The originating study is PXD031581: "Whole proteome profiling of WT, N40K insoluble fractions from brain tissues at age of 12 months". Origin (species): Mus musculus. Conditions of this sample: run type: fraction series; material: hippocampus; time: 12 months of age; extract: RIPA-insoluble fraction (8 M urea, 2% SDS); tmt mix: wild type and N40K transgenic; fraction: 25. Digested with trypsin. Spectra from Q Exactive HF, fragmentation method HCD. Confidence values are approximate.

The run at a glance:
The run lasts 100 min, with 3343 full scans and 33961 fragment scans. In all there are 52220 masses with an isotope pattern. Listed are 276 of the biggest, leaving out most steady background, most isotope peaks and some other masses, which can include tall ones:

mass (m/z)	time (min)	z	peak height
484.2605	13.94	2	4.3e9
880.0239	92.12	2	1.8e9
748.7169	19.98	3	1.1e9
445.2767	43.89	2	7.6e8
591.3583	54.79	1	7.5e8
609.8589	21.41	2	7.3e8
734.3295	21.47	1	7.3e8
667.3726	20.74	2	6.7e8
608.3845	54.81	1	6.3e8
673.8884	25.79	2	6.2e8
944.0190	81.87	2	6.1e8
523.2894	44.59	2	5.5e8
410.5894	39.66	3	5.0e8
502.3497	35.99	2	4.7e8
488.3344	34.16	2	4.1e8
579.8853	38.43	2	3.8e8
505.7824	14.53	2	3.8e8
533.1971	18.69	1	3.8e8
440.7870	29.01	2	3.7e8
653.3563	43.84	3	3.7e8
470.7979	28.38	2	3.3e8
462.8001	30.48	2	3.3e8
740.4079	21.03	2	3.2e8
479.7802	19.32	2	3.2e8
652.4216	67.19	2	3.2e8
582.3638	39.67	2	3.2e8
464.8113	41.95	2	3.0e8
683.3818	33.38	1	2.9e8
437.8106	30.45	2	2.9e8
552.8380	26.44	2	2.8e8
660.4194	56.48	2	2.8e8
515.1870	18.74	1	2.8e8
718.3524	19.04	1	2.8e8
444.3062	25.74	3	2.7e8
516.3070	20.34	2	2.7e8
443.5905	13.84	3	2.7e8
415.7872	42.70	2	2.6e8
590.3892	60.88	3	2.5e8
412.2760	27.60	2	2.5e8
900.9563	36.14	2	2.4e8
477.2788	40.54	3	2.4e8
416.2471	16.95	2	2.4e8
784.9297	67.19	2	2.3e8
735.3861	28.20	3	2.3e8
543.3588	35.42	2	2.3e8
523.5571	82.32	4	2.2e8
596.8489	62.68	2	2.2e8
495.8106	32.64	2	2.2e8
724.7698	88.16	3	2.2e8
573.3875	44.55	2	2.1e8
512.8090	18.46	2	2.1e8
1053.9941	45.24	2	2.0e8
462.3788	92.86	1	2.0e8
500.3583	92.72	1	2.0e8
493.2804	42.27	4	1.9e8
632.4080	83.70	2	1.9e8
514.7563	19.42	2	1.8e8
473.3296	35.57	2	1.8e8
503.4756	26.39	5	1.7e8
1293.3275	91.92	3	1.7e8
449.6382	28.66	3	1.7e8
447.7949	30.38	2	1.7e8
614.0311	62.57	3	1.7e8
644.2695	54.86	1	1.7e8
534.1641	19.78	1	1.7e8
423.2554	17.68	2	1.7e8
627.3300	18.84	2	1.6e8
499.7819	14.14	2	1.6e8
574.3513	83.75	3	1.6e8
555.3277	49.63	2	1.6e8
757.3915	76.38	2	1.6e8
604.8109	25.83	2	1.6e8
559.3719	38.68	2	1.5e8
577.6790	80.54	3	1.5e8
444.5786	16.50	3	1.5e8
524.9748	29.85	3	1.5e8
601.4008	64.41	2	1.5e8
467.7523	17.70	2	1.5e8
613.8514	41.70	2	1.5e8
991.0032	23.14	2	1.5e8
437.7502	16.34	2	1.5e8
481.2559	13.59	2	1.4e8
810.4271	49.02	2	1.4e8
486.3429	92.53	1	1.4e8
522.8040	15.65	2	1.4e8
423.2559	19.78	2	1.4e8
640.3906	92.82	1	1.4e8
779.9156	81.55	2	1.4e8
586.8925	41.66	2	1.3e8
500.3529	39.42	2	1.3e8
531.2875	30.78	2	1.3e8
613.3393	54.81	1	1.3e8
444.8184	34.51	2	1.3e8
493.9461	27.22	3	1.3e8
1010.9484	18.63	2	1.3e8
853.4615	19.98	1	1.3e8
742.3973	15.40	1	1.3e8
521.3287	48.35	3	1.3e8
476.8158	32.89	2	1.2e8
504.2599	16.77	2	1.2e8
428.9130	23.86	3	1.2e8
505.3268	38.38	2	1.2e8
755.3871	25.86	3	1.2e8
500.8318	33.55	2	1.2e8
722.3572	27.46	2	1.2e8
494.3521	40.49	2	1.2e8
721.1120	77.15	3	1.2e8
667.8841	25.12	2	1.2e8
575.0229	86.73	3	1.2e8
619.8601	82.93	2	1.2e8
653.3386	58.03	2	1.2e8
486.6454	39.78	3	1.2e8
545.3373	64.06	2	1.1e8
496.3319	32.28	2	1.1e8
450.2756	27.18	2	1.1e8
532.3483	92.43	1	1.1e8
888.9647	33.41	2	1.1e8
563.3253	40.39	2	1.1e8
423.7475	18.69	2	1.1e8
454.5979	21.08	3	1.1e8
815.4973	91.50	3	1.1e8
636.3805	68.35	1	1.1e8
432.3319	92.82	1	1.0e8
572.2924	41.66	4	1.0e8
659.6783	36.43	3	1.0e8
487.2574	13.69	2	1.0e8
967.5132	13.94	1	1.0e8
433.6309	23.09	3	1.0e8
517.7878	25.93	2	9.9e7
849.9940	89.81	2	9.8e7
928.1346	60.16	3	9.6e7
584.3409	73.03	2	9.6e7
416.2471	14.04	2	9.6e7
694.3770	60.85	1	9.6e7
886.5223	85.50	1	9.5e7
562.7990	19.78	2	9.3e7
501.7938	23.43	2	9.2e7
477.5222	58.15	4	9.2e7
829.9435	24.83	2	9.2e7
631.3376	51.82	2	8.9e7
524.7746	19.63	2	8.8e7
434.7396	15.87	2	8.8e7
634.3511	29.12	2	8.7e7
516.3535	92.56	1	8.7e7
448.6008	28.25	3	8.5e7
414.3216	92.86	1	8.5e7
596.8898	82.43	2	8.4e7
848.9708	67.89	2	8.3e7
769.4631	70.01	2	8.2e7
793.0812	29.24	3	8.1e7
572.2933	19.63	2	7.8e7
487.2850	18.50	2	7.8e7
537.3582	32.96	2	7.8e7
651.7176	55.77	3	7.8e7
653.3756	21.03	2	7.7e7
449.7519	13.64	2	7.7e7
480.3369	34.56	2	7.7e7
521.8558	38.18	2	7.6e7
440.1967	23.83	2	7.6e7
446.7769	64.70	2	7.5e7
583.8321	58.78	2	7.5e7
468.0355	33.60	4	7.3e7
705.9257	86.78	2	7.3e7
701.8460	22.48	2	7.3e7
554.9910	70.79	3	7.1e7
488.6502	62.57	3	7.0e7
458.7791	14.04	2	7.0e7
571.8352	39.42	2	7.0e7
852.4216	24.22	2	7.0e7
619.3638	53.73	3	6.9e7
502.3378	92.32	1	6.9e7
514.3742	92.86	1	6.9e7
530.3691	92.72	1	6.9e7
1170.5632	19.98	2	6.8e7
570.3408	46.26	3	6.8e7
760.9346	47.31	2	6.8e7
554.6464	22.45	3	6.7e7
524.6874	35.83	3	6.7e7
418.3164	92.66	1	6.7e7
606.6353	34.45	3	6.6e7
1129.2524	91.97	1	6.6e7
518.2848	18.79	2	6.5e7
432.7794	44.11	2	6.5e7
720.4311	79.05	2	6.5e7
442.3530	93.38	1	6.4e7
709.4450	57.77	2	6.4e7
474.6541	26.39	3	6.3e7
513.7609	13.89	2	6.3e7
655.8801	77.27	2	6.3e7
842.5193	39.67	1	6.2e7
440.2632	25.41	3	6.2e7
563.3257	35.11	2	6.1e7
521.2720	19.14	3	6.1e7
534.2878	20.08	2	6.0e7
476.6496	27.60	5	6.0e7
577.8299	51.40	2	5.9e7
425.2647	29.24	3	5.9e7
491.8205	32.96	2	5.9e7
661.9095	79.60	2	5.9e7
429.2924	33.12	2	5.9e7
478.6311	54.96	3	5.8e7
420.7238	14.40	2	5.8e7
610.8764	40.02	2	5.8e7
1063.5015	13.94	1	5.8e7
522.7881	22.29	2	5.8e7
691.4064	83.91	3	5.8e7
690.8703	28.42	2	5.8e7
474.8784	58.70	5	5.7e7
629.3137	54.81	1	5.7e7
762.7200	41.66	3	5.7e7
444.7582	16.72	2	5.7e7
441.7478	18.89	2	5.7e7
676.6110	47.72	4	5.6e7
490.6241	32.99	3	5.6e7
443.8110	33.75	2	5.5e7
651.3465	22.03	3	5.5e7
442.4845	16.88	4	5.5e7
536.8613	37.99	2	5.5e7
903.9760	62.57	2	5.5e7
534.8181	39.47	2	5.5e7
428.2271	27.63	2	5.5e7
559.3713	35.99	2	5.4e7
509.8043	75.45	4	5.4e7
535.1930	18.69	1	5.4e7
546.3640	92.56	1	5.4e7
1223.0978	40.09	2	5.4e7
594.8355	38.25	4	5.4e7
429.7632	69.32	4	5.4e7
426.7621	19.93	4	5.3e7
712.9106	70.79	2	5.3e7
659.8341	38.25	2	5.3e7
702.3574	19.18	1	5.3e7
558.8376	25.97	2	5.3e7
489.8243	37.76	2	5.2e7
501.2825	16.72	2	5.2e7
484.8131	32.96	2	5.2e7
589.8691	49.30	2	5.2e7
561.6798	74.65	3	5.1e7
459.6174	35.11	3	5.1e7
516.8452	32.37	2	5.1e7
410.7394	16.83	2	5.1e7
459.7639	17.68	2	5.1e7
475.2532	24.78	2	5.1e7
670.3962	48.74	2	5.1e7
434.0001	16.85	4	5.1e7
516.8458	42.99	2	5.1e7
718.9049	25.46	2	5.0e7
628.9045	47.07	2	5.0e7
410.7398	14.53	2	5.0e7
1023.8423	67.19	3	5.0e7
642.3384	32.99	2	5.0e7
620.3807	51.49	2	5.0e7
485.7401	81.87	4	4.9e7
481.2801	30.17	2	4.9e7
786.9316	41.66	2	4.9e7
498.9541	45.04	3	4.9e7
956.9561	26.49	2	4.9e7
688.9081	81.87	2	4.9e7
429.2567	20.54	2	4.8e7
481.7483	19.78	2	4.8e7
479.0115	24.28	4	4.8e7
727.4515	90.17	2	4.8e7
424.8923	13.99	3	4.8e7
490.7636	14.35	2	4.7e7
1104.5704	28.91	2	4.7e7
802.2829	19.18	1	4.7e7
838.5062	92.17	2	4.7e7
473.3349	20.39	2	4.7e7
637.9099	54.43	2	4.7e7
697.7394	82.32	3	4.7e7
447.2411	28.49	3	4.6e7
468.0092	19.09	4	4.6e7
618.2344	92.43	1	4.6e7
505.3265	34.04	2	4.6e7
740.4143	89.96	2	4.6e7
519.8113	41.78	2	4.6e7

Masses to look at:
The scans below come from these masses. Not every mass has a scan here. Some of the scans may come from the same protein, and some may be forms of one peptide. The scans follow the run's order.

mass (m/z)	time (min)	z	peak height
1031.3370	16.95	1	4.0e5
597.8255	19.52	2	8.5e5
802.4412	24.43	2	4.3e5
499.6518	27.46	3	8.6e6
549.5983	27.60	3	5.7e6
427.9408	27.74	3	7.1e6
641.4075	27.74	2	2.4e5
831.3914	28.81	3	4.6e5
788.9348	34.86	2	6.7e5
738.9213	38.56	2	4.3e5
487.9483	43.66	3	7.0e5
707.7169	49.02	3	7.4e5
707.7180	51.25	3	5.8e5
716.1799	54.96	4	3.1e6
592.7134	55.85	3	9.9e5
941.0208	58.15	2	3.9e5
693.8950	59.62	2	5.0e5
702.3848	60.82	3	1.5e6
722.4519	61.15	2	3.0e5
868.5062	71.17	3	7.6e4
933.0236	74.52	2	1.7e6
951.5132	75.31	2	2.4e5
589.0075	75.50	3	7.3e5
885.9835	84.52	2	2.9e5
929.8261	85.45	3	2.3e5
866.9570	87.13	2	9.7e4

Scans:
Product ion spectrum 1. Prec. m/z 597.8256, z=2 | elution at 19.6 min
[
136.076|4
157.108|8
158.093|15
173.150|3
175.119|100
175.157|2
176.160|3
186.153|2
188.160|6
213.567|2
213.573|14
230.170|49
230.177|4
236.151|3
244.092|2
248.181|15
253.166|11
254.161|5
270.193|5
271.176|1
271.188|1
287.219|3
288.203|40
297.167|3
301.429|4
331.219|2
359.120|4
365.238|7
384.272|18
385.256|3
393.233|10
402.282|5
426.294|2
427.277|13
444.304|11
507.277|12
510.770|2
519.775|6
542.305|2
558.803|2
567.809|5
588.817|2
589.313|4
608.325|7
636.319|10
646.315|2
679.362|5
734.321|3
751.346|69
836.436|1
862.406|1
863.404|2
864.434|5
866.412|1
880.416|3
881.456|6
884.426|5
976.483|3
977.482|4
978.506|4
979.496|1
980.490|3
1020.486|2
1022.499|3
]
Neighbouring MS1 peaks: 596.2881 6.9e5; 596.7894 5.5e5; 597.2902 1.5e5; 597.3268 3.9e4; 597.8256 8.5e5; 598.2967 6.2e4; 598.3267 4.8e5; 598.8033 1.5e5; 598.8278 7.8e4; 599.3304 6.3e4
Peak annotations:
136.076  imm(Y)
157.108  y1-H2O
158.093  y1-NH3
175.119  y1
230.170  whole tag
244.092  internal NE
270.193  internal IR
331.219  y2
359.120  internal NED
365.238  a1
393.233  b1
426.294  y3-H2O
427.277  y3-NH3
444.304  y3
507.277  b2
510.770  b6++
542.305  y4-NH3
588.817  prec-H2O++
589.313  prec-NH3++
608.325  a3
636.319  b3
734.321  b4-NH3
751.346  b4
836.436  a5
864.434  b5
Proposed peptide: (+229.16)-YNEDIRR (0.95)

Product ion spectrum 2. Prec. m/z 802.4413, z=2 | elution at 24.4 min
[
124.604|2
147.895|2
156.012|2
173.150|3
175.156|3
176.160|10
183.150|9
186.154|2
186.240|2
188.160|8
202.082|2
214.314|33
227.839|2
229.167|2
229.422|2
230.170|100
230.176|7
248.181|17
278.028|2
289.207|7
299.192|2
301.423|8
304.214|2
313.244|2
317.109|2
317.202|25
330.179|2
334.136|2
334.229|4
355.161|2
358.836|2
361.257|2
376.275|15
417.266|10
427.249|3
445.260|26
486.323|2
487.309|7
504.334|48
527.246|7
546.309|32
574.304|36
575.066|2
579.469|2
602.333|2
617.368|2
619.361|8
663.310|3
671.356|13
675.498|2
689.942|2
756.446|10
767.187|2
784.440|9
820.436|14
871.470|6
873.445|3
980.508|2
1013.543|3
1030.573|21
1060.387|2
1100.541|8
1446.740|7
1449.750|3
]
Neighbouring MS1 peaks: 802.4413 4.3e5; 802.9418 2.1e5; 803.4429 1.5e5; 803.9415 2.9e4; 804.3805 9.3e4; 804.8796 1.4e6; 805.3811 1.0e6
Peak annotations:
202.082  internal SN
230.170  whole tag
289.207  a1
317.109  internal SND
317.202  b1
355.161  internal QEP
376.275  y1
417.266  a2
427.249  b2-H2O
445.260  b2
486.323  y2-H2O
487.309  y2-NH3
504.334  y2
527.246  internal PISND
546.309  a3
574.304  b3
602.333  y3-NH3
619.361  y3
671.356  b4
756.446  a5
784.440  b5
820.436  y5
871.470  b6
1013.543  y7-NH3
1030.573  y7
1100.541  b8
Proposed peptide: (+229.16)-SQEPISNDQK(+229.16) (0.99)

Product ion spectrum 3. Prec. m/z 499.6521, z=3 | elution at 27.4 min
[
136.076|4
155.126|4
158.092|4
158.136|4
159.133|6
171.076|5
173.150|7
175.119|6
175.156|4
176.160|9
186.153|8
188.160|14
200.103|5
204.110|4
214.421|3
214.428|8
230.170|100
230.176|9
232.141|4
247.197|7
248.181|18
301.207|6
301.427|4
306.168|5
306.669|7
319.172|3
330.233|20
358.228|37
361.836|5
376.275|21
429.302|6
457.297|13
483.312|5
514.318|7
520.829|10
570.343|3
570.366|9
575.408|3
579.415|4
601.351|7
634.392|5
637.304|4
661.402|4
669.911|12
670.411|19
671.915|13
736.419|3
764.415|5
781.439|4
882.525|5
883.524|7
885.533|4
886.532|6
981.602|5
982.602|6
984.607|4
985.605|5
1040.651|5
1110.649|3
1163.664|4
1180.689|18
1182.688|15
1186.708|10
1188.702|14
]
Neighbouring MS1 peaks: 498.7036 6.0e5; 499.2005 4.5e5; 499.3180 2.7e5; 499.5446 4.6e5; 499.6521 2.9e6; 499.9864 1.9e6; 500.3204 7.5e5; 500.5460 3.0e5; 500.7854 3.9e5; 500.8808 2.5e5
Peak annotations:
136.076  imm(Y)
230.170  whole tag
330.233  a1
358.228  b1
376.275  y1
429.302  a2
457.297  b2
483.312  y4-H2O++
514.318  b3
520.829  y5++
570.366  y6++
601.351  b4
736.419  a5
764.415  b5
1040.651  y5
Proposed peptide: (+229.16)-QVGSYK(+229.16)K(+229.16) (0.99)

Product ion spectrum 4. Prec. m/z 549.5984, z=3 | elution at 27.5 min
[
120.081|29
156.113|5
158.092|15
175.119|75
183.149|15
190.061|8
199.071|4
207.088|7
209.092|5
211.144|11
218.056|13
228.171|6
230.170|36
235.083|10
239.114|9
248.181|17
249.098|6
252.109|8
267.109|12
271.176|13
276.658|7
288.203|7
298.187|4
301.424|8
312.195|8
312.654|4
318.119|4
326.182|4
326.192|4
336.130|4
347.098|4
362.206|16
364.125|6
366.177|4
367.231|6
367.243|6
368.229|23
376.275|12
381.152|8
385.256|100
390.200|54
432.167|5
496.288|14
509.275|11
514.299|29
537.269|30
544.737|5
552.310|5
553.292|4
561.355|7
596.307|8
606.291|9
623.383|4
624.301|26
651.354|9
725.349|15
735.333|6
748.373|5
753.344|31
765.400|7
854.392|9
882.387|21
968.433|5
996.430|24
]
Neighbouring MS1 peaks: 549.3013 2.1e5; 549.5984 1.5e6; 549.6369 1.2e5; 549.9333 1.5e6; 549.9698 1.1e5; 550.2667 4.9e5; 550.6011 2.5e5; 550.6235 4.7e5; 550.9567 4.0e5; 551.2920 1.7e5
Peak annotations:
120.081  imm(F)
158.092  y1-NH3
175.119  y1
183.149  internal PL-CO
211.144  internal PL
230.170  whole tag
239.114  internal HE-CO
249.098  internal HE-H2O
252.109  internal NH
267.109  internal HE
271.176  y2-NH3
288.203  y2
326.182  y5++
362.206  a1
367.243  y3-H2O
368.229  y3-NH3
381.152  internal ENH
385.256  y3
390.200  b1
496.288  y4-H2O
509.275  a2
514.299  y4
537.269  b2
596.307  a3
606.291  b3-H2O
624.301  b3
651.354  y5
725.349  a4
735.333  b4-H2O
748.373  y6-NH3
753.344  b4
765.400  y6
854.392  a5
882.387  b5
968.433  a6
996.430  b6
Proposed peptide: (+229.16)-C(+57.02)FSEENHEPLR (0.99)

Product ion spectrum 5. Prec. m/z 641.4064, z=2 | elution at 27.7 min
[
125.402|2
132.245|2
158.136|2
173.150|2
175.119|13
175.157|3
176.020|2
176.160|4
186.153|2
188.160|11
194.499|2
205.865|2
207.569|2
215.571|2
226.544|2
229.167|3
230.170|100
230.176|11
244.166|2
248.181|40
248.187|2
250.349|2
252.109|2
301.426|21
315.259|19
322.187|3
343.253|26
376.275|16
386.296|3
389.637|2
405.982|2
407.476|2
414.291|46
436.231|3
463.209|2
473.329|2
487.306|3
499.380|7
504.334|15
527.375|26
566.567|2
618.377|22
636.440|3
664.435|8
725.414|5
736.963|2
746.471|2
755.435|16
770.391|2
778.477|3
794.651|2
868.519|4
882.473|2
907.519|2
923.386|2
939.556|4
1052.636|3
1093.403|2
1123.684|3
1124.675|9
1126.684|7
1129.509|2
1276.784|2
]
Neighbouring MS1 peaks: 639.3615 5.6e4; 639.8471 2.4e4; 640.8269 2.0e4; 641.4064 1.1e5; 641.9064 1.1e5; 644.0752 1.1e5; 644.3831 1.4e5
Peak annotations:
230.170  whole tag
252.109  internal HN
315.259  a1
322.187  internal ALH
343.253  b1
376.275  y1
386.296  a2
414.291  b2
436.231  internal ALHN
487.306  y2-NH3
499.380  a3
504.334  y2
527.375  b3
618.377  y3
636.440  a4
664.435  b4
755.435  y4
778.477  b5
868.519  y5
939.556  y6
Proposed peptide: (+229.16)-IALHNQK(+229.16) (0.99)

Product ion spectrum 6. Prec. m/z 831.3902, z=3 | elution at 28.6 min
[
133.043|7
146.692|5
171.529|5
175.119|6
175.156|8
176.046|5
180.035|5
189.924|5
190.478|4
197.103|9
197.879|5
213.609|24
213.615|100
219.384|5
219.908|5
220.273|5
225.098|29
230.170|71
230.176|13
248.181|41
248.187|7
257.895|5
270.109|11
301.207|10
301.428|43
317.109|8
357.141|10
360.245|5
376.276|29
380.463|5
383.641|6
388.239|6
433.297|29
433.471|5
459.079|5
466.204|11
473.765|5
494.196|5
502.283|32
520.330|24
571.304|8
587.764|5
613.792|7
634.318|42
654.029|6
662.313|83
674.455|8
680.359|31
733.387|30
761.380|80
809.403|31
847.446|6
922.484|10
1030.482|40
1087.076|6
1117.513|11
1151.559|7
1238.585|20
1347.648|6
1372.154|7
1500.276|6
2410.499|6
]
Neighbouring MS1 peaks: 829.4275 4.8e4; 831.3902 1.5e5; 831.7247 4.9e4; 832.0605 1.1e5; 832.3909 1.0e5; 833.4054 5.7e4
Peak annotations:
133.043  imm(C(cam))
197.103  internal SH-CO
225.098  internal SH
230.170  whole tag
270.109  internal PGD
301.207  b1
317.109  internal SND
357.141  internal PGDS
360.245  a2
376.276  y1
388.239  b2
433.297  y2
494.196  internal PGDSH
502.283  b3
520.330  y3
634.318  a4
662.313  b4
680.359  y4
733.387  a5
761.380  b5
809.403  y5
922.484  y6
1030.482  b8
1117.513  b9
1151.559  y8
1238.585  y9
Proposed peptide: (+229.16)-ASNC(+57.02)VPGDSHSNDLEC(+57.02)SGK(+229.16) (0.99)

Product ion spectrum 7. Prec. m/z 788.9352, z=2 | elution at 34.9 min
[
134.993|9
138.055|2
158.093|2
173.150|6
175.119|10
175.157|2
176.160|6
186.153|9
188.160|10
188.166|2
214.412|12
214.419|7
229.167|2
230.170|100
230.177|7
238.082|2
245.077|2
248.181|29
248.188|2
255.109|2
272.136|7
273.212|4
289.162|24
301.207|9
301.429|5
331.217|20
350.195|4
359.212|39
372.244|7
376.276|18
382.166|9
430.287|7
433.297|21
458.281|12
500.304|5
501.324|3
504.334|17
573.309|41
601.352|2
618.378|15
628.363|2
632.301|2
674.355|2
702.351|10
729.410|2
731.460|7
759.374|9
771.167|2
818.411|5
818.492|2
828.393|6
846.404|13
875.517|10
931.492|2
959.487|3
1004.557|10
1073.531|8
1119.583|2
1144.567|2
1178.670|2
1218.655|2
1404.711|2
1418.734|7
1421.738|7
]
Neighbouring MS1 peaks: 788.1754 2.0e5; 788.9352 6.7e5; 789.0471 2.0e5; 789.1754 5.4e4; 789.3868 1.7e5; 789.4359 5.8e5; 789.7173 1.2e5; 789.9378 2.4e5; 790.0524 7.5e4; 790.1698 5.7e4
Peak annotations:
230.170  whole tag
245.077  internal DE
331.217  a1
359.212  b1
376.276  y1
430.287  a2
433.297  y2
458.281  b2
504.334  y3
573.309  b3
601.352  y4-NH3
618.378  y4
674.355  a4
702.351  b4
731.460  y5
759.374  b5
818.411  a6
818.492  y6
828.393  b6-H2O
846.404  b6
875.517  y7
931.492  a7
959.487  b7
1004.557  y8
1073.531  b8
1119.583  y9
1144.567  b9
1218.655  y10
Proposed peptide: (+229.16)-EVDEGSLNAGK(+229.16) (0.99)

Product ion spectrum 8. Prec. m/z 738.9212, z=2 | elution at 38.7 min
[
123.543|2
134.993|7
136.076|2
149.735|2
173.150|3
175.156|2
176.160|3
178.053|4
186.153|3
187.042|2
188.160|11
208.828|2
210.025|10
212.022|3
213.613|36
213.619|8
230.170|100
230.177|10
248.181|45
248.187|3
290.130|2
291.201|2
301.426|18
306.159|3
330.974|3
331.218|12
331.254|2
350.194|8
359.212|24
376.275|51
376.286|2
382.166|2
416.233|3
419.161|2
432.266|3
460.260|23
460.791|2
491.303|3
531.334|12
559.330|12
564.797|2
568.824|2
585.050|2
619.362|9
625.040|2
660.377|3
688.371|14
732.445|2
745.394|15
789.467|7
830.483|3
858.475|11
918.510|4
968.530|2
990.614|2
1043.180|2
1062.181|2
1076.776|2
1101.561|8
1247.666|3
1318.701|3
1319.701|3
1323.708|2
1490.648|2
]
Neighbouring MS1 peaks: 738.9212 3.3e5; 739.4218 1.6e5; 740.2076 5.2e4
Peak annotations:
230.170  whole tag
331.218  a1
359.212  b1
376.275  y1
432.266  a2
460.260  b2
491.303  y2
531.334  a3
559.330  b3
619.362  y3
660.377  a4
688.371  b4
732.445  y4
745.394  b5
789.467  y5
830.483  a6
858.475  b6
918.510  y6
968.530  b7-H2O
1101.561  b8
Proposed peptide: (+229.16)-ETVEGLQDK(+229.16) (0.99)

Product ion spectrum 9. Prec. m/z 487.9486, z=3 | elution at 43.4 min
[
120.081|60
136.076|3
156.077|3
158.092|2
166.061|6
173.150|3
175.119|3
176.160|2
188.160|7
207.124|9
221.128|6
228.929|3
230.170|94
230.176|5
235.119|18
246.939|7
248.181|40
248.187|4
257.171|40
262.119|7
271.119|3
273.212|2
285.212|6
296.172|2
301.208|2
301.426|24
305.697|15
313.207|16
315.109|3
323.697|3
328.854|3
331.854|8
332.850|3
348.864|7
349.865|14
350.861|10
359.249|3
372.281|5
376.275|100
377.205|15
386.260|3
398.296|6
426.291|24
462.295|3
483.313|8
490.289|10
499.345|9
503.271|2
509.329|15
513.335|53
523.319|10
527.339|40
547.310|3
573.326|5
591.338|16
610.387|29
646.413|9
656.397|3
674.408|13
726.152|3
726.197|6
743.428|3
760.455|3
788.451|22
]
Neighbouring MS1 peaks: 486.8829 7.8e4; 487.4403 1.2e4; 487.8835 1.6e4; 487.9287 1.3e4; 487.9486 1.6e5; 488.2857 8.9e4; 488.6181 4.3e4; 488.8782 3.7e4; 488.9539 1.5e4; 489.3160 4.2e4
Peak annotations:
120.081  imm(F)
207.124  internal PH-CO
230.170  whole tag
235.119  internal PH
257.171  y2++
262.119  internal FN
305.697  y3++
359.249  y1-NH3
376.275  y1
377.205  b1
426.291  b2-CH4SO
462.295  a2
490.289  b2
513.335  y2
527.339  b3-CH4SO
573.326  b3-H2O
591.338  b3
610.387  y3
674.408  b4-CH4SO
788.451  b5-CH4SO
Proposed peptide: (+229.16)-M(+15.99)LTFNPHK(+229.16) (0.99)

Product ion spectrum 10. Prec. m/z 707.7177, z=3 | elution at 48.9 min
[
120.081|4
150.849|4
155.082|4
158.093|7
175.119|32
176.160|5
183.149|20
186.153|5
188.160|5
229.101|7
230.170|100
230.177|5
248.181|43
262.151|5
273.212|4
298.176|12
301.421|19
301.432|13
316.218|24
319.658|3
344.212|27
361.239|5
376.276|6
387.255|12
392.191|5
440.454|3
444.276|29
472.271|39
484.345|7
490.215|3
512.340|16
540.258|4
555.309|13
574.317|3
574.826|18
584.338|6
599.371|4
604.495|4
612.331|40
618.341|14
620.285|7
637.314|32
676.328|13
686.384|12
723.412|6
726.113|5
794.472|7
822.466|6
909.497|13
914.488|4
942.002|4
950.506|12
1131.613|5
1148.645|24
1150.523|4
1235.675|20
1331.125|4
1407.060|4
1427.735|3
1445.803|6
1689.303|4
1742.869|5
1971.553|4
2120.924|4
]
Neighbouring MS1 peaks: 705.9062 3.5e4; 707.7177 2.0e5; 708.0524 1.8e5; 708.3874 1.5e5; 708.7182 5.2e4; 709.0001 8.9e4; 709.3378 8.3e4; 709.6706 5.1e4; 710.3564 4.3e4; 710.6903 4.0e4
Peak annotations:
120.081  imm(F)
155.082  internal GP
158.093  y1-NH3
175.119  y1
229.101  internal PM
230.170  whole tag
262.151  y2
298.176  internal PIS
316.218  a1
344.212  b1
392.191  y3-NH3
444.276  a2
472.271  b2
512.340  internal PGK(+229.16)
540.258  y4
555.309  b3-CH4SO
574.826  y8++
599.371  internal SPGK(+229.16)
612.331  b4-CH4SO
618.341  y9++
620.285  y5-NH3
637.314  y5
676.328  b4
686.384  prec-CH4SO+++
723.412  y11++
822.466  b6-CH4SO
909.497  b7-CH4SO
1131.613  y8-NH3
1148.645  y8
1235.675  y9
1445.803  y11
Proposed peptide: (+229.16)-NQM(+15.99)GPISPGK(+229.16)PMFSR (0.99)

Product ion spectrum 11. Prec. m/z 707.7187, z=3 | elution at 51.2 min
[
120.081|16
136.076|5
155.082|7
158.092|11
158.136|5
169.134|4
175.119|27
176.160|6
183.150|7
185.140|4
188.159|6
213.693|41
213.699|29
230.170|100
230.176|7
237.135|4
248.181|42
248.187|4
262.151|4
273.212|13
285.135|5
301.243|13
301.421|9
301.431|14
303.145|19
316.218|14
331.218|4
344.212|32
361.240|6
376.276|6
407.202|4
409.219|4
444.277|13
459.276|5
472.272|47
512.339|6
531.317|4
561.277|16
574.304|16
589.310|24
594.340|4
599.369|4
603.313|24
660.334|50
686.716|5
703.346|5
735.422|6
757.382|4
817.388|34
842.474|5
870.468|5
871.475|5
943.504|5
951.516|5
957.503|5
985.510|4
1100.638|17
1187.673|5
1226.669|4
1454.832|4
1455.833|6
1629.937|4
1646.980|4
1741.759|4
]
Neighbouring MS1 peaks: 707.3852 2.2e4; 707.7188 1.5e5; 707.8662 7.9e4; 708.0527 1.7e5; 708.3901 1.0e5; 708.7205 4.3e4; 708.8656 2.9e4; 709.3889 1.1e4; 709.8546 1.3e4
Same precursor as scan 10, but 2 min later. A modification may sit on another residue here, which would move the fragments between the two sites. The peaks in common include that scan's b1, b2, y1 and y2.
Peak annotations:
120.081  imm(F)
158.092  y1-NH3
175.119  y1
230.170  whole tag
262.151  y2
316.218  a1
344.212  b1
409.219  y3
444.277  a2
472.272  b2
512.339  internal PGK(+229.16)
574.304  y8-NH3++
589.310  y5-CH4SO
599.369  internal SPGK(+229.16)
603.313  b3
660.334  b4
757.382  b5
842.474  a6
870.468  b6
871.475  b6 iso1
957.503  b7
1100.638  y8-CH4SO
1187.673  y9-CH4SO
1454.832  y12-CH4SO
1455.833  y12-CH4SO iso1
Proposed peptide: (+229.16)-NQMGPISPGK(+229.16)PM(+15.99)FSR (0.99)

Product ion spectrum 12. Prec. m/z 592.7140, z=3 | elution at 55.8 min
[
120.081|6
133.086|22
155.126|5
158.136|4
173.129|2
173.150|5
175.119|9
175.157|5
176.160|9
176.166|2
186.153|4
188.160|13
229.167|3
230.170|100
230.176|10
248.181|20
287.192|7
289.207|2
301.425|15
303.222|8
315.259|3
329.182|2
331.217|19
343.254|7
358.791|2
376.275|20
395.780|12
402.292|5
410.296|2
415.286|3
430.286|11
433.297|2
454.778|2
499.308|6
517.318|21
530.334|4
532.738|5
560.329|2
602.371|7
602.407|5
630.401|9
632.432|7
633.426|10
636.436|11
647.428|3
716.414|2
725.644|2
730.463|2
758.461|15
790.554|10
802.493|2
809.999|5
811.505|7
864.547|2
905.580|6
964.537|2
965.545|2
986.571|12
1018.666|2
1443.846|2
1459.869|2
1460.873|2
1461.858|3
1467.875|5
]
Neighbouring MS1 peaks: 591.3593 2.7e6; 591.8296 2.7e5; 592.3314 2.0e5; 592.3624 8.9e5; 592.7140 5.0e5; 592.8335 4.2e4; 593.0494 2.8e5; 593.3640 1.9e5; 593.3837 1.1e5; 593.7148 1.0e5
Peak annotations:
230.170  whole tag
303.222  a1
329.182  internal SLQ
331.217  b1
376.275  y1
395.780  y3++
402.292  a2
430.286  b2
499.308  b3-H2O
517.318  b3
602.407  a4
630.401  b4
730.463  a5
758.461  b5
790.554  y3
905.580  y4
986.571  b7
1018.666  y5
Proposed peptide: (+229.16)-TVSLQIDGK(+229.16)K(+229.16) (0.98)

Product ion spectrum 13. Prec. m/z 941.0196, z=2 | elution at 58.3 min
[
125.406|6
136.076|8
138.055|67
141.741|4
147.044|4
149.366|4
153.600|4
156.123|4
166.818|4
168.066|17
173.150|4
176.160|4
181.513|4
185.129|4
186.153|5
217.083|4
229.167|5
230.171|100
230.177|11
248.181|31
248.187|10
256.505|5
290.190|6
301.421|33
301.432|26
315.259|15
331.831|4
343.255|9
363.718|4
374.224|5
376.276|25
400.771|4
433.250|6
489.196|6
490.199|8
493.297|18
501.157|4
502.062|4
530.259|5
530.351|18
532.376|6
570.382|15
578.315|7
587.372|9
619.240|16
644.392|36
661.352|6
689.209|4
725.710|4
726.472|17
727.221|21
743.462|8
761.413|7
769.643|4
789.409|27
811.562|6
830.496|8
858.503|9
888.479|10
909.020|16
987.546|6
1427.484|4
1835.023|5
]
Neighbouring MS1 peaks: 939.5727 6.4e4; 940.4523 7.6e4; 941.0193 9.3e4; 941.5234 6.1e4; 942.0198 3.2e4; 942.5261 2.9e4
Peak annotations:
230.171  whole tag
374.224  b2
376.276  y1
493.297  a3
530.351  y3
578.315  b4
587.372  y4
644.392  y5
661.352  b5-CH4SO
743.462  y6
789.409  y14-NH3++
830.496  y7
888.479  b7-CH4SO
909.020  prec-CH4SO++
987.546  b8-CH4SO
Proposed peptide: (+229.16)-GSFGM(+15.99)QVVSVGGPGK(+229.16) (0.99)

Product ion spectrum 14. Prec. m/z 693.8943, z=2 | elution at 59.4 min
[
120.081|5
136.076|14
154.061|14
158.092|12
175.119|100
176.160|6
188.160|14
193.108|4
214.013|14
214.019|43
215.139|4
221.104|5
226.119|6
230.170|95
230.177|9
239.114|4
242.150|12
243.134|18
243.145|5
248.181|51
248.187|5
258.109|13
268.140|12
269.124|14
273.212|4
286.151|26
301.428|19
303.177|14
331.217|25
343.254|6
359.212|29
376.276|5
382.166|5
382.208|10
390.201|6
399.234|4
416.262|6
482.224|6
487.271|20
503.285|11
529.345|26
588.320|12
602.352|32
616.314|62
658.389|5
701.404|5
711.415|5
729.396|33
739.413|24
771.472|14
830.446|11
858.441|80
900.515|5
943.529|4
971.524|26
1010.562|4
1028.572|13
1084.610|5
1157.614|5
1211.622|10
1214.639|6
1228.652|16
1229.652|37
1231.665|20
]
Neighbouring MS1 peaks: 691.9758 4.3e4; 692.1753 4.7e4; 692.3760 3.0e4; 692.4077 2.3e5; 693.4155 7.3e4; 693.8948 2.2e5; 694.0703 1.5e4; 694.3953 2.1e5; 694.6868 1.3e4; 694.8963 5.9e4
Peak annotations:
158.092  y1-NH3
175.119  y1
215.139  internal EL-CO
230.170  whole tag
242.150  internal LQ
243.134  internal EL
258.109  internal QE
286.151  y2-NH3
303.177  y2
331.217  a1
359.212  b1
399.234  y3-NH3
416.262  y3
487.271  b2
529.345  y4
588.320  a3
616.314  b3
658.389  y5
701.404  a4
729.396  b4
771.472  y6
830.446  a5
858.441  b5
900.515  y7
943.529  a6
971.524  b6
1010.562  y8-H2O
1028.572  y8
1084.610  b7
Proposed peptide: (+229.16)-EQELELLQR (0.99)

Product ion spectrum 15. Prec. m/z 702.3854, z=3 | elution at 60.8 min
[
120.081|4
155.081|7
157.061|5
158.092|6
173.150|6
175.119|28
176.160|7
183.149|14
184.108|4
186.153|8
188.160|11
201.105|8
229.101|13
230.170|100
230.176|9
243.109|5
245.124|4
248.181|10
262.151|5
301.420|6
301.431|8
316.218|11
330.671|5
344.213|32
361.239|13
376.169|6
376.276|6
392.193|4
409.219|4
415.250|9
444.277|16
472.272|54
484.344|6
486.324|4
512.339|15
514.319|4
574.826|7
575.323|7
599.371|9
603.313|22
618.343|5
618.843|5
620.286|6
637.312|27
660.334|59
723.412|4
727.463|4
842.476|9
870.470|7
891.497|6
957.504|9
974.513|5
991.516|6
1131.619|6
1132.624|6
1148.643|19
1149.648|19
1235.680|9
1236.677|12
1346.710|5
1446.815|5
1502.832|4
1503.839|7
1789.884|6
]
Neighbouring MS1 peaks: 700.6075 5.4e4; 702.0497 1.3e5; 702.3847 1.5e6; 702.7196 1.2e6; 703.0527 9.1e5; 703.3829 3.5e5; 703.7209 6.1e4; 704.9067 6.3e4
Relative to scan 10, this peptide measures about 16.00 Da lighter. Recurring here: that scan's y1, y2, y5, y8, y8++, y9, y9++ and y11++. Moved by the same mass: that scan's b4 to 660.334.
Peak annotations:
120.081  imm(F)
155.081  internal GP
158.092  y1-NH3
175.119  y1
201.105  internal PM-CO
229.101  internal PM
230.170  whole tag
245.124  y2-NH3
262.151  y2
316.218  a1
344.213  b1
376.169  internal PMF
392.193  y3-NH3
409.219  y3
444.277  a2
472.272  b2
512.339  internal PGK(+229.16)
574.826  y8++
575.323  a3
599.371  internal SPGK(+229.16)
603.313  b3
618.343  y9++
618.843  y9++ iso1
620.286  y5-NH3
637.312  y5
660.334  b4
723.412  y11++
842.476  a6
870.470  b6
957.504  b7
1131.619  y8-NH3
1132.624  y8-NH3 iso1
1148.643  y8
1149.648  y8 iso1
1235.680  y9
1236.677  y9 iso1
1502.832  y12
1503.839  y12 iso1
Proposed peptide: (+229.16)-NQMGPISPGK(+229.16)PMFSR (0.99)

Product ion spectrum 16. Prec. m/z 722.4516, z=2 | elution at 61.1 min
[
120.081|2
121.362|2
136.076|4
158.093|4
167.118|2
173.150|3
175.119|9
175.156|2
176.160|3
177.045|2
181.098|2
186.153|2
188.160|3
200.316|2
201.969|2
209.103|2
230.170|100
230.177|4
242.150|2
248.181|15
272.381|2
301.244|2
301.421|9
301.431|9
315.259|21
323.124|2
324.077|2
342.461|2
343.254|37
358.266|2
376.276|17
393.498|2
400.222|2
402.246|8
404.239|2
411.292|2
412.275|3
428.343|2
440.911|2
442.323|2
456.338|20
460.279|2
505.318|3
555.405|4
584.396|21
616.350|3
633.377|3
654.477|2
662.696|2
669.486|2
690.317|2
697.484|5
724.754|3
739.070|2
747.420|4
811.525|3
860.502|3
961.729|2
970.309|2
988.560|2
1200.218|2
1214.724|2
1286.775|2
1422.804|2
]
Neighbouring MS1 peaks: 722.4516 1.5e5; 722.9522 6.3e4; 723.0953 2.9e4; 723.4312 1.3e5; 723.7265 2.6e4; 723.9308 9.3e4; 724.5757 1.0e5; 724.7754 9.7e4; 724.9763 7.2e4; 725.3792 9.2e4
Peak annotations:
230.170  whole tag
315.259  a1
343.254  b1
358.266  y1-H2O
376.276  y1
428.343  a2
456.338  b2
505.318  y2
584.396  b3
616.350  y3-NH3
633.377  y3
669.486  a4
697.484  b4
747.420  y4
811.525  b5
860.502  y5
988.560  y6
Proposed peptide: (+229.16)-LIQLNQEK(+229.16) (0.99)

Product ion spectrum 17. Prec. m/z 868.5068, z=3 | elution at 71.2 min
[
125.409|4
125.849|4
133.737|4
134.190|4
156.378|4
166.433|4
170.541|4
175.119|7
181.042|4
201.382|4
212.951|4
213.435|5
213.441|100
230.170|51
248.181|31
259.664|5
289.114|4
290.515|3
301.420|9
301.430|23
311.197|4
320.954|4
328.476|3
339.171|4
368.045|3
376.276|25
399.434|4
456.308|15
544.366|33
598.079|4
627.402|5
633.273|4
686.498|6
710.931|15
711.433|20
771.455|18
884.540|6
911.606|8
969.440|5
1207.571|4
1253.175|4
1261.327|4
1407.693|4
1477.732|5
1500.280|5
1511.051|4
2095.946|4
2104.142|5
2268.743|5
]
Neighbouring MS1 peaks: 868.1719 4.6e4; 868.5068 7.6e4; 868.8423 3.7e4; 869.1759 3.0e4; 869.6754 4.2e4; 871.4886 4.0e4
Peak annotations: none made
Proposed peptide: unassigned

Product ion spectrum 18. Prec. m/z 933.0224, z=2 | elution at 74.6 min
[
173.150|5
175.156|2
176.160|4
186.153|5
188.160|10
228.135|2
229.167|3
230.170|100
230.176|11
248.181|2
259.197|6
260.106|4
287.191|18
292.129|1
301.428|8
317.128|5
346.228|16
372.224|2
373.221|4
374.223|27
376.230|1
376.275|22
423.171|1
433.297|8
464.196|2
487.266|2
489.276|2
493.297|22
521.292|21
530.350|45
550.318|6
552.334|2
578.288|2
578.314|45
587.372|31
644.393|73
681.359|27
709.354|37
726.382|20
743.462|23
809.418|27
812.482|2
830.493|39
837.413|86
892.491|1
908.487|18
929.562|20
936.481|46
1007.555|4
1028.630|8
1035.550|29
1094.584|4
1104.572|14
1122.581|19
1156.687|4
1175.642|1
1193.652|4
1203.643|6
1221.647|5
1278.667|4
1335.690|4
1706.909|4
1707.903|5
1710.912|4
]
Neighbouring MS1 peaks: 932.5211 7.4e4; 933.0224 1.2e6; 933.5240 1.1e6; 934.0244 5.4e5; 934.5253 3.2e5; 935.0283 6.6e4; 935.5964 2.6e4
Against scan 13, this peptide measures about 15.99 Da lighter. Recurring here: scan 13's b2, b4, y1, y3, y4, y5, y6 and y7.
Peak annotations:
228.135  internal QV
230.170  whole tag
259.197  a1
260.106  internal MQ
287.191  b1
292.129  internal SFG
317.128  internal GMQ
346.228  a2
374.223  b2
376.275  y1
423.171  internal SFGM
433.297  y2
464.196  internal FGMQ
493.297  a3
521.292  b3
530.350  y3
550.318  a4
578.314  b4
587.372  y4
644.393  y5
681.359  a5
709.354  b5
743.462  y6
809.418  a6
812.482  y7-H2O
830.493  y7
837.413  b6
908.487  a7
929.562  y8
936.481  b7
1007.555  a8
1028.630  y9
1035.550  b8
1094.584  a9
1104.572  b9-H2O
1122.581  b9
1156.687  y10
1193.652  a10
1203.643  b10-H2O
1221.647  b10
1278.667  b11
1335.690  b12
Proposed peptide: (+229.16)-GSFGMQVVSVGGPGK(+229.16) (0.99)

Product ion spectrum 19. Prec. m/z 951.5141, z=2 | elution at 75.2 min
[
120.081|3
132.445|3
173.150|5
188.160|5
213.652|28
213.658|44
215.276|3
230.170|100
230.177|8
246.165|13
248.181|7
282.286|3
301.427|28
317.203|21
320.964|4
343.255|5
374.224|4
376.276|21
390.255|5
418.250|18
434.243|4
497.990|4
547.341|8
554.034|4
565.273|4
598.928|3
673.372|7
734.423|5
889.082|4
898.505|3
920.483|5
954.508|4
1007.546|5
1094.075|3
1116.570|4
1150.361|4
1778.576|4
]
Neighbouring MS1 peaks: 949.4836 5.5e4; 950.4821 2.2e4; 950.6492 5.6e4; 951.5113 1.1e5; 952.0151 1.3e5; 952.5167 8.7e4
Peak annotations:
230.170  whole tag
317.203  b1
376.276  y1
390.255  a2
418.250  b2
547.341  y3
673.372  b5
1116.570  y7
Proposed peptide: (+229.16)-STPTGLYGYWGNK(+229.16) (0.85)

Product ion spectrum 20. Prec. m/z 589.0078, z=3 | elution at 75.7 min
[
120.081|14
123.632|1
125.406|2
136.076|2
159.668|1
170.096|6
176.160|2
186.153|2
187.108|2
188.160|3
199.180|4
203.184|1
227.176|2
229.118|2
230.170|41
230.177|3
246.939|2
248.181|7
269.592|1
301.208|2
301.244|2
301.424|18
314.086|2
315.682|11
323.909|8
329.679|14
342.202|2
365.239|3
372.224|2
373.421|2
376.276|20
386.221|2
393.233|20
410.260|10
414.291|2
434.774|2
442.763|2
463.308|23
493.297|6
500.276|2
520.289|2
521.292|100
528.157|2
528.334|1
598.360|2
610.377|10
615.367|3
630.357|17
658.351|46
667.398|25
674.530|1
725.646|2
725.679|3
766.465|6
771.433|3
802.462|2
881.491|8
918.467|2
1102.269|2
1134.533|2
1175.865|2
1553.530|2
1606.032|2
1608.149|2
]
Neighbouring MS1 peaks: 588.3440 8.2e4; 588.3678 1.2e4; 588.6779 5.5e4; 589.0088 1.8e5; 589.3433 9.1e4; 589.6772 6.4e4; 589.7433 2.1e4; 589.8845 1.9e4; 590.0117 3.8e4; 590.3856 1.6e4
Peak annotations:
120.081  imm(F)
136.076  imm(Y)
199.180  internal LI-CO
227.176  internal LI
229.118  internal ID
230.170  whole tag
329.679  b3++
342.202  internal LID
365.239  a1
376.276  y1
386.221  b4++
393.233  b1
442.763  b5++
463.308  y2
493.297  a2
500.276  b6++
521.292  b2
610.377  y3
630.357  a3
658.351  b3
667.398  y4
766.465  y5
771.433  b4
881.491  y6
Proposed peptide: (+229.16)-YQHLIDVGFSK(+229.16) (0.99)

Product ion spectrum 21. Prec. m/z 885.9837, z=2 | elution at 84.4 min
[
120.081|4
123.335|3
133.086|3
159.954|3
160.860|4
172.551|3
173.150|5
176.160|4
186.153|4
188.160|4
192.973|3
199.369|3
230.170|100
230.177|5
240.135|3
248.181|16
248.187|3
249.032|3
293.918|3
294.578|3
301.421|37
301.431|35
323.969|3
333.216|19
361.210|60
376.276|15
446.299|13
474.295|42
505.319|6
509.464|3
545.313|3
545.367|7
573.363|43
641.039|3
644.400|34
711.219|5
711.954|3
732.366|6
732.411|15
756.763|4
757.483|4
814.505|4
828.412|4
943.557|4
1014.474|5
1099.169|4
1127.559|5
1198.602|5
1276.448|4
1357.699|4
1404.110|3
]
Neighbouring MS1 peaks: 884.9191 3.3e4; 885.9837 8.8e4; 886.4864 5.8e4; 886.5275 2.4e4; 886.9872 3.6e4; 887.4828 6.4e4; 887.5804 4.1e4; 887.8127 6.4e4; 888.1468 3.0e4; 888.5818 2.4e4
Peak annotations:
230.170  whole tag
333.216  a1
361.210  b1
376.276  y1
446.299  a2
474.295  b2
505.319  y2
545.367  a3
573.363  b3
644.400  b4
757.483  b5
814.505  b6
828.412  y4
943.557  b7
1014.474  y6
1127.559  y7
1198.602  y8
Proposed peptide: (+229.16)-MLVALGEC(+57.02)YEK(+229.16) (0.99)

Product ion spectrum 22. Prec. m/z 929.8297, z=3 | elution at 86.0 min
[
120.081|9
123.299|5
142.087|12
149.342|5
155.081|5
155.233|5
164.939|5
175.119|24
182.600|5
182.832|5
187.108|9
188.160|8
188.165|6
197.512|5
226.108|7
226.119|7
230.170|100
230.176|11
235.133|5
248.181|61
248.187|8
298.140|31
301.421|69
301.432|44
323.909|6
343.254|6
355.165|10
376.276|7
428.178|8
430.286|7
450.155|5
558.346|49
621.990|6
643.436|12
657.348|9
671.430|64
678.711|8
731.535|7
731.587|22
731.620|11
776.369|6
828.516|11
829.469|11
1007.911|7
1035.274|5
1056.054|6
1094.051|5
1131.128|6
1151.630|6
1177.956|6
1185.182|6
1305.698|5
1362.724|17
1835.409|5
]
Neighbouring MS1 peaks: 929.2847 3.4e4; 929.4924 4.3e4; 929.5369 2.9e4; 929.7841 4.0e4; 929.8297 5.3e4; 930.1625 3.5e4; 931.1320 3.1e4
Peak annotations: none made
Proposed peptide: no reliable match

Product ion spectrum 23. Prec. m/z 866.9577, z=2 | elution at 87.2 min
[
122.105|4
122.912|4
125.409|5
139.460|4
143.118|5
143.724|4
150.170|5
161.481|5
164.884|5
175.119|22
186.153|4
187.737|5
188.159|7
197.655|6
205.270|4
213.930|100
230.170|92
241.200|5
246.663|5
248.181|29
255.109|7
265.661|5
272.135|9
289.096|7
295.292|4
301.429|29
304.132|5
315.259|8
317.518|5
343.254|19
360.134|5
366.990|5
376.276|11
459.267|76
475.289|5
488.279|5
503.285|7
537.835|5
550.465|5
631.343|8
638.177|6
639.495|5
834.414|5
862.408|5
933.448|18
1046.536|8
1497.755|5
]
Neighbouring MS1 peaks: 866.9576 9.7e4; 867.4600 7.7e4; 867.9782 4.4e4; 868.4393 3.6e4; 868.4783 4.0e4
Peak annotations:
175.119  y1
230.170  whole tag
272.135  y2-NH3
315.259  a1
343.254  b1
360.134  internal C(+57.02)QA
459.267  y4
475.289  a2
503.285  b2
631.343  b3
834.414  a5
862.408  b5
933.448  b6
1046.536  b7
Proposed peptide: (+229.16)-LC(+57.02)QAC(+57.02)ALLDGLNR (0.99)

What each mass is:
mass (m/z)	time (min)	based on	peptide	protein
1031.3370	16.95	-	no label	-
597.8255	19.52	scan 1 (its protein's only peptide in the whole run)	(+229.16)-YNEDIRR	Fis1 (rests on one peptide)
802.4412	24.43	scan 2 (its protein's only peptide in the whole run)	(+229.16)-SQEPISNDQK(+229.16)	Mtdh (rests on one peptide)
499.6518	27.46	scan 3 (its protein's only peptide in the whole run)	(+229.16)-QVGSYK(+229.16)K(+229.16)	Ilf2 (rests on one peptide)
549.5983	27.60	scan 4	(+229.16)-C(+57.02)FSEENHEPLR	Vps35
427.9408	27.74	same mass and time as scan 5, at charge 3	(+229.16)-IALHNQK(+229.16)	Crtc1
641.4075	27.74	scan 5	(+229.16)-IALHNQK(+229.16)	Crtc1
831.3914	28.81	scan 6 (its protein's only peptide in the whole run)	(+229.16)-ASNC(+57.02)VPGDSHSNDLEC(+57.02)SGK(+229.16)	Dner (rests on one peptide)
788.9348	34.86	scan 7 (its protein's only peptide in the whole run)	(+229.16)-EVDEGSLNAGK(+229.16)	Hkdc1 (rests on one peptide)
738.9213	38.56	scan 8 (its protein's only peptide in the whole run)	(+229.16)-ETVEGLQDK(+229.16)	Clip2 (rests on one peptide)
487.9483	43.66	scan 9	(+229.16)-M(+15.99)LTFNPHK(+229.16)	Mapk1 (or a close relative)
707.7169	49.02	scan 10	(+229.16)-NQM(+15.99)GPISPGK(+229.16)PMFSR	Fam120c
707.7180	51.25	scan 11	(+229.16)-NQMGPISPGK(+229.16)PM(+15.99)FSR	Fam120c
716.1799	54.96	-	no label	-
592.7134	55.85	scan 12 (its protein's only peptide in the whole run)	(+229.16)-TVSLQIDGK(+229.16)K(+229.16)	Diras2 (rests on one peptide)
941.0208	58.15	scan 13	(+229.16)-GSFGM(+15.99)QVVSVGGPGK(+229.16)	Fam120c
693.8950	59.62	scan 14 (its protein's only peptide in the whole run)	(+229.16)-EQELELLQR	Cactin (rests on one peptide)
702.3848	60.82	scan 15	(+229.16)-NQMGPISPGK(+229.16)PMFSR	Fam120c
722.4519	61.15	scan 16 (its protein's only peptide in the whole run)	(+229.16)-LIQLNQEK(+229.16)	Trip11 (rests on one peptide)
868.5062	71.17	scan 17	no label	-
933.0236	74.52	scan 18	(+229.16)-GSFGMQVVSVGGPGK(+229.16)	Fam120c
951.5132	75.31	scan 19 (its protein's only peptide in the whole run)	(+229.16)-STPTGLYGYWGNK(+229.16)	Inpp5k (rests on one peptide)
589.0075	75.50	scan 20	(+229.16)-YQHLIDVGFSK(+229.16)	Cdc23
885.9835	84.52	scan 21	(+229.16)-MLVALGEC(+57.02)YEK(+229.16)	Cdc23
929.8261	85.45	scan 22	no label	-
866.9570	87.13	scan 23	(+229.16)-LC(+57.02)QAC(+57.02)ALLDGLNR	Ctu1

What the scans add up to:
- Scans 10, 11, 13, 15 and 18: 2 peptides of Constitutive coactivator of PPAR-gamma-like protein 2 (Fam120c, Q8C3F2). These scans cover residues 430-444 and 973-987 of its 1091 residues.
- Scans 20 and 21: 2 peptides of Cell division cycle protein 23 homolog (Cdc23, Q8BGZ4). These scans cover residues 251-261 and 435-445 of its 597 residues.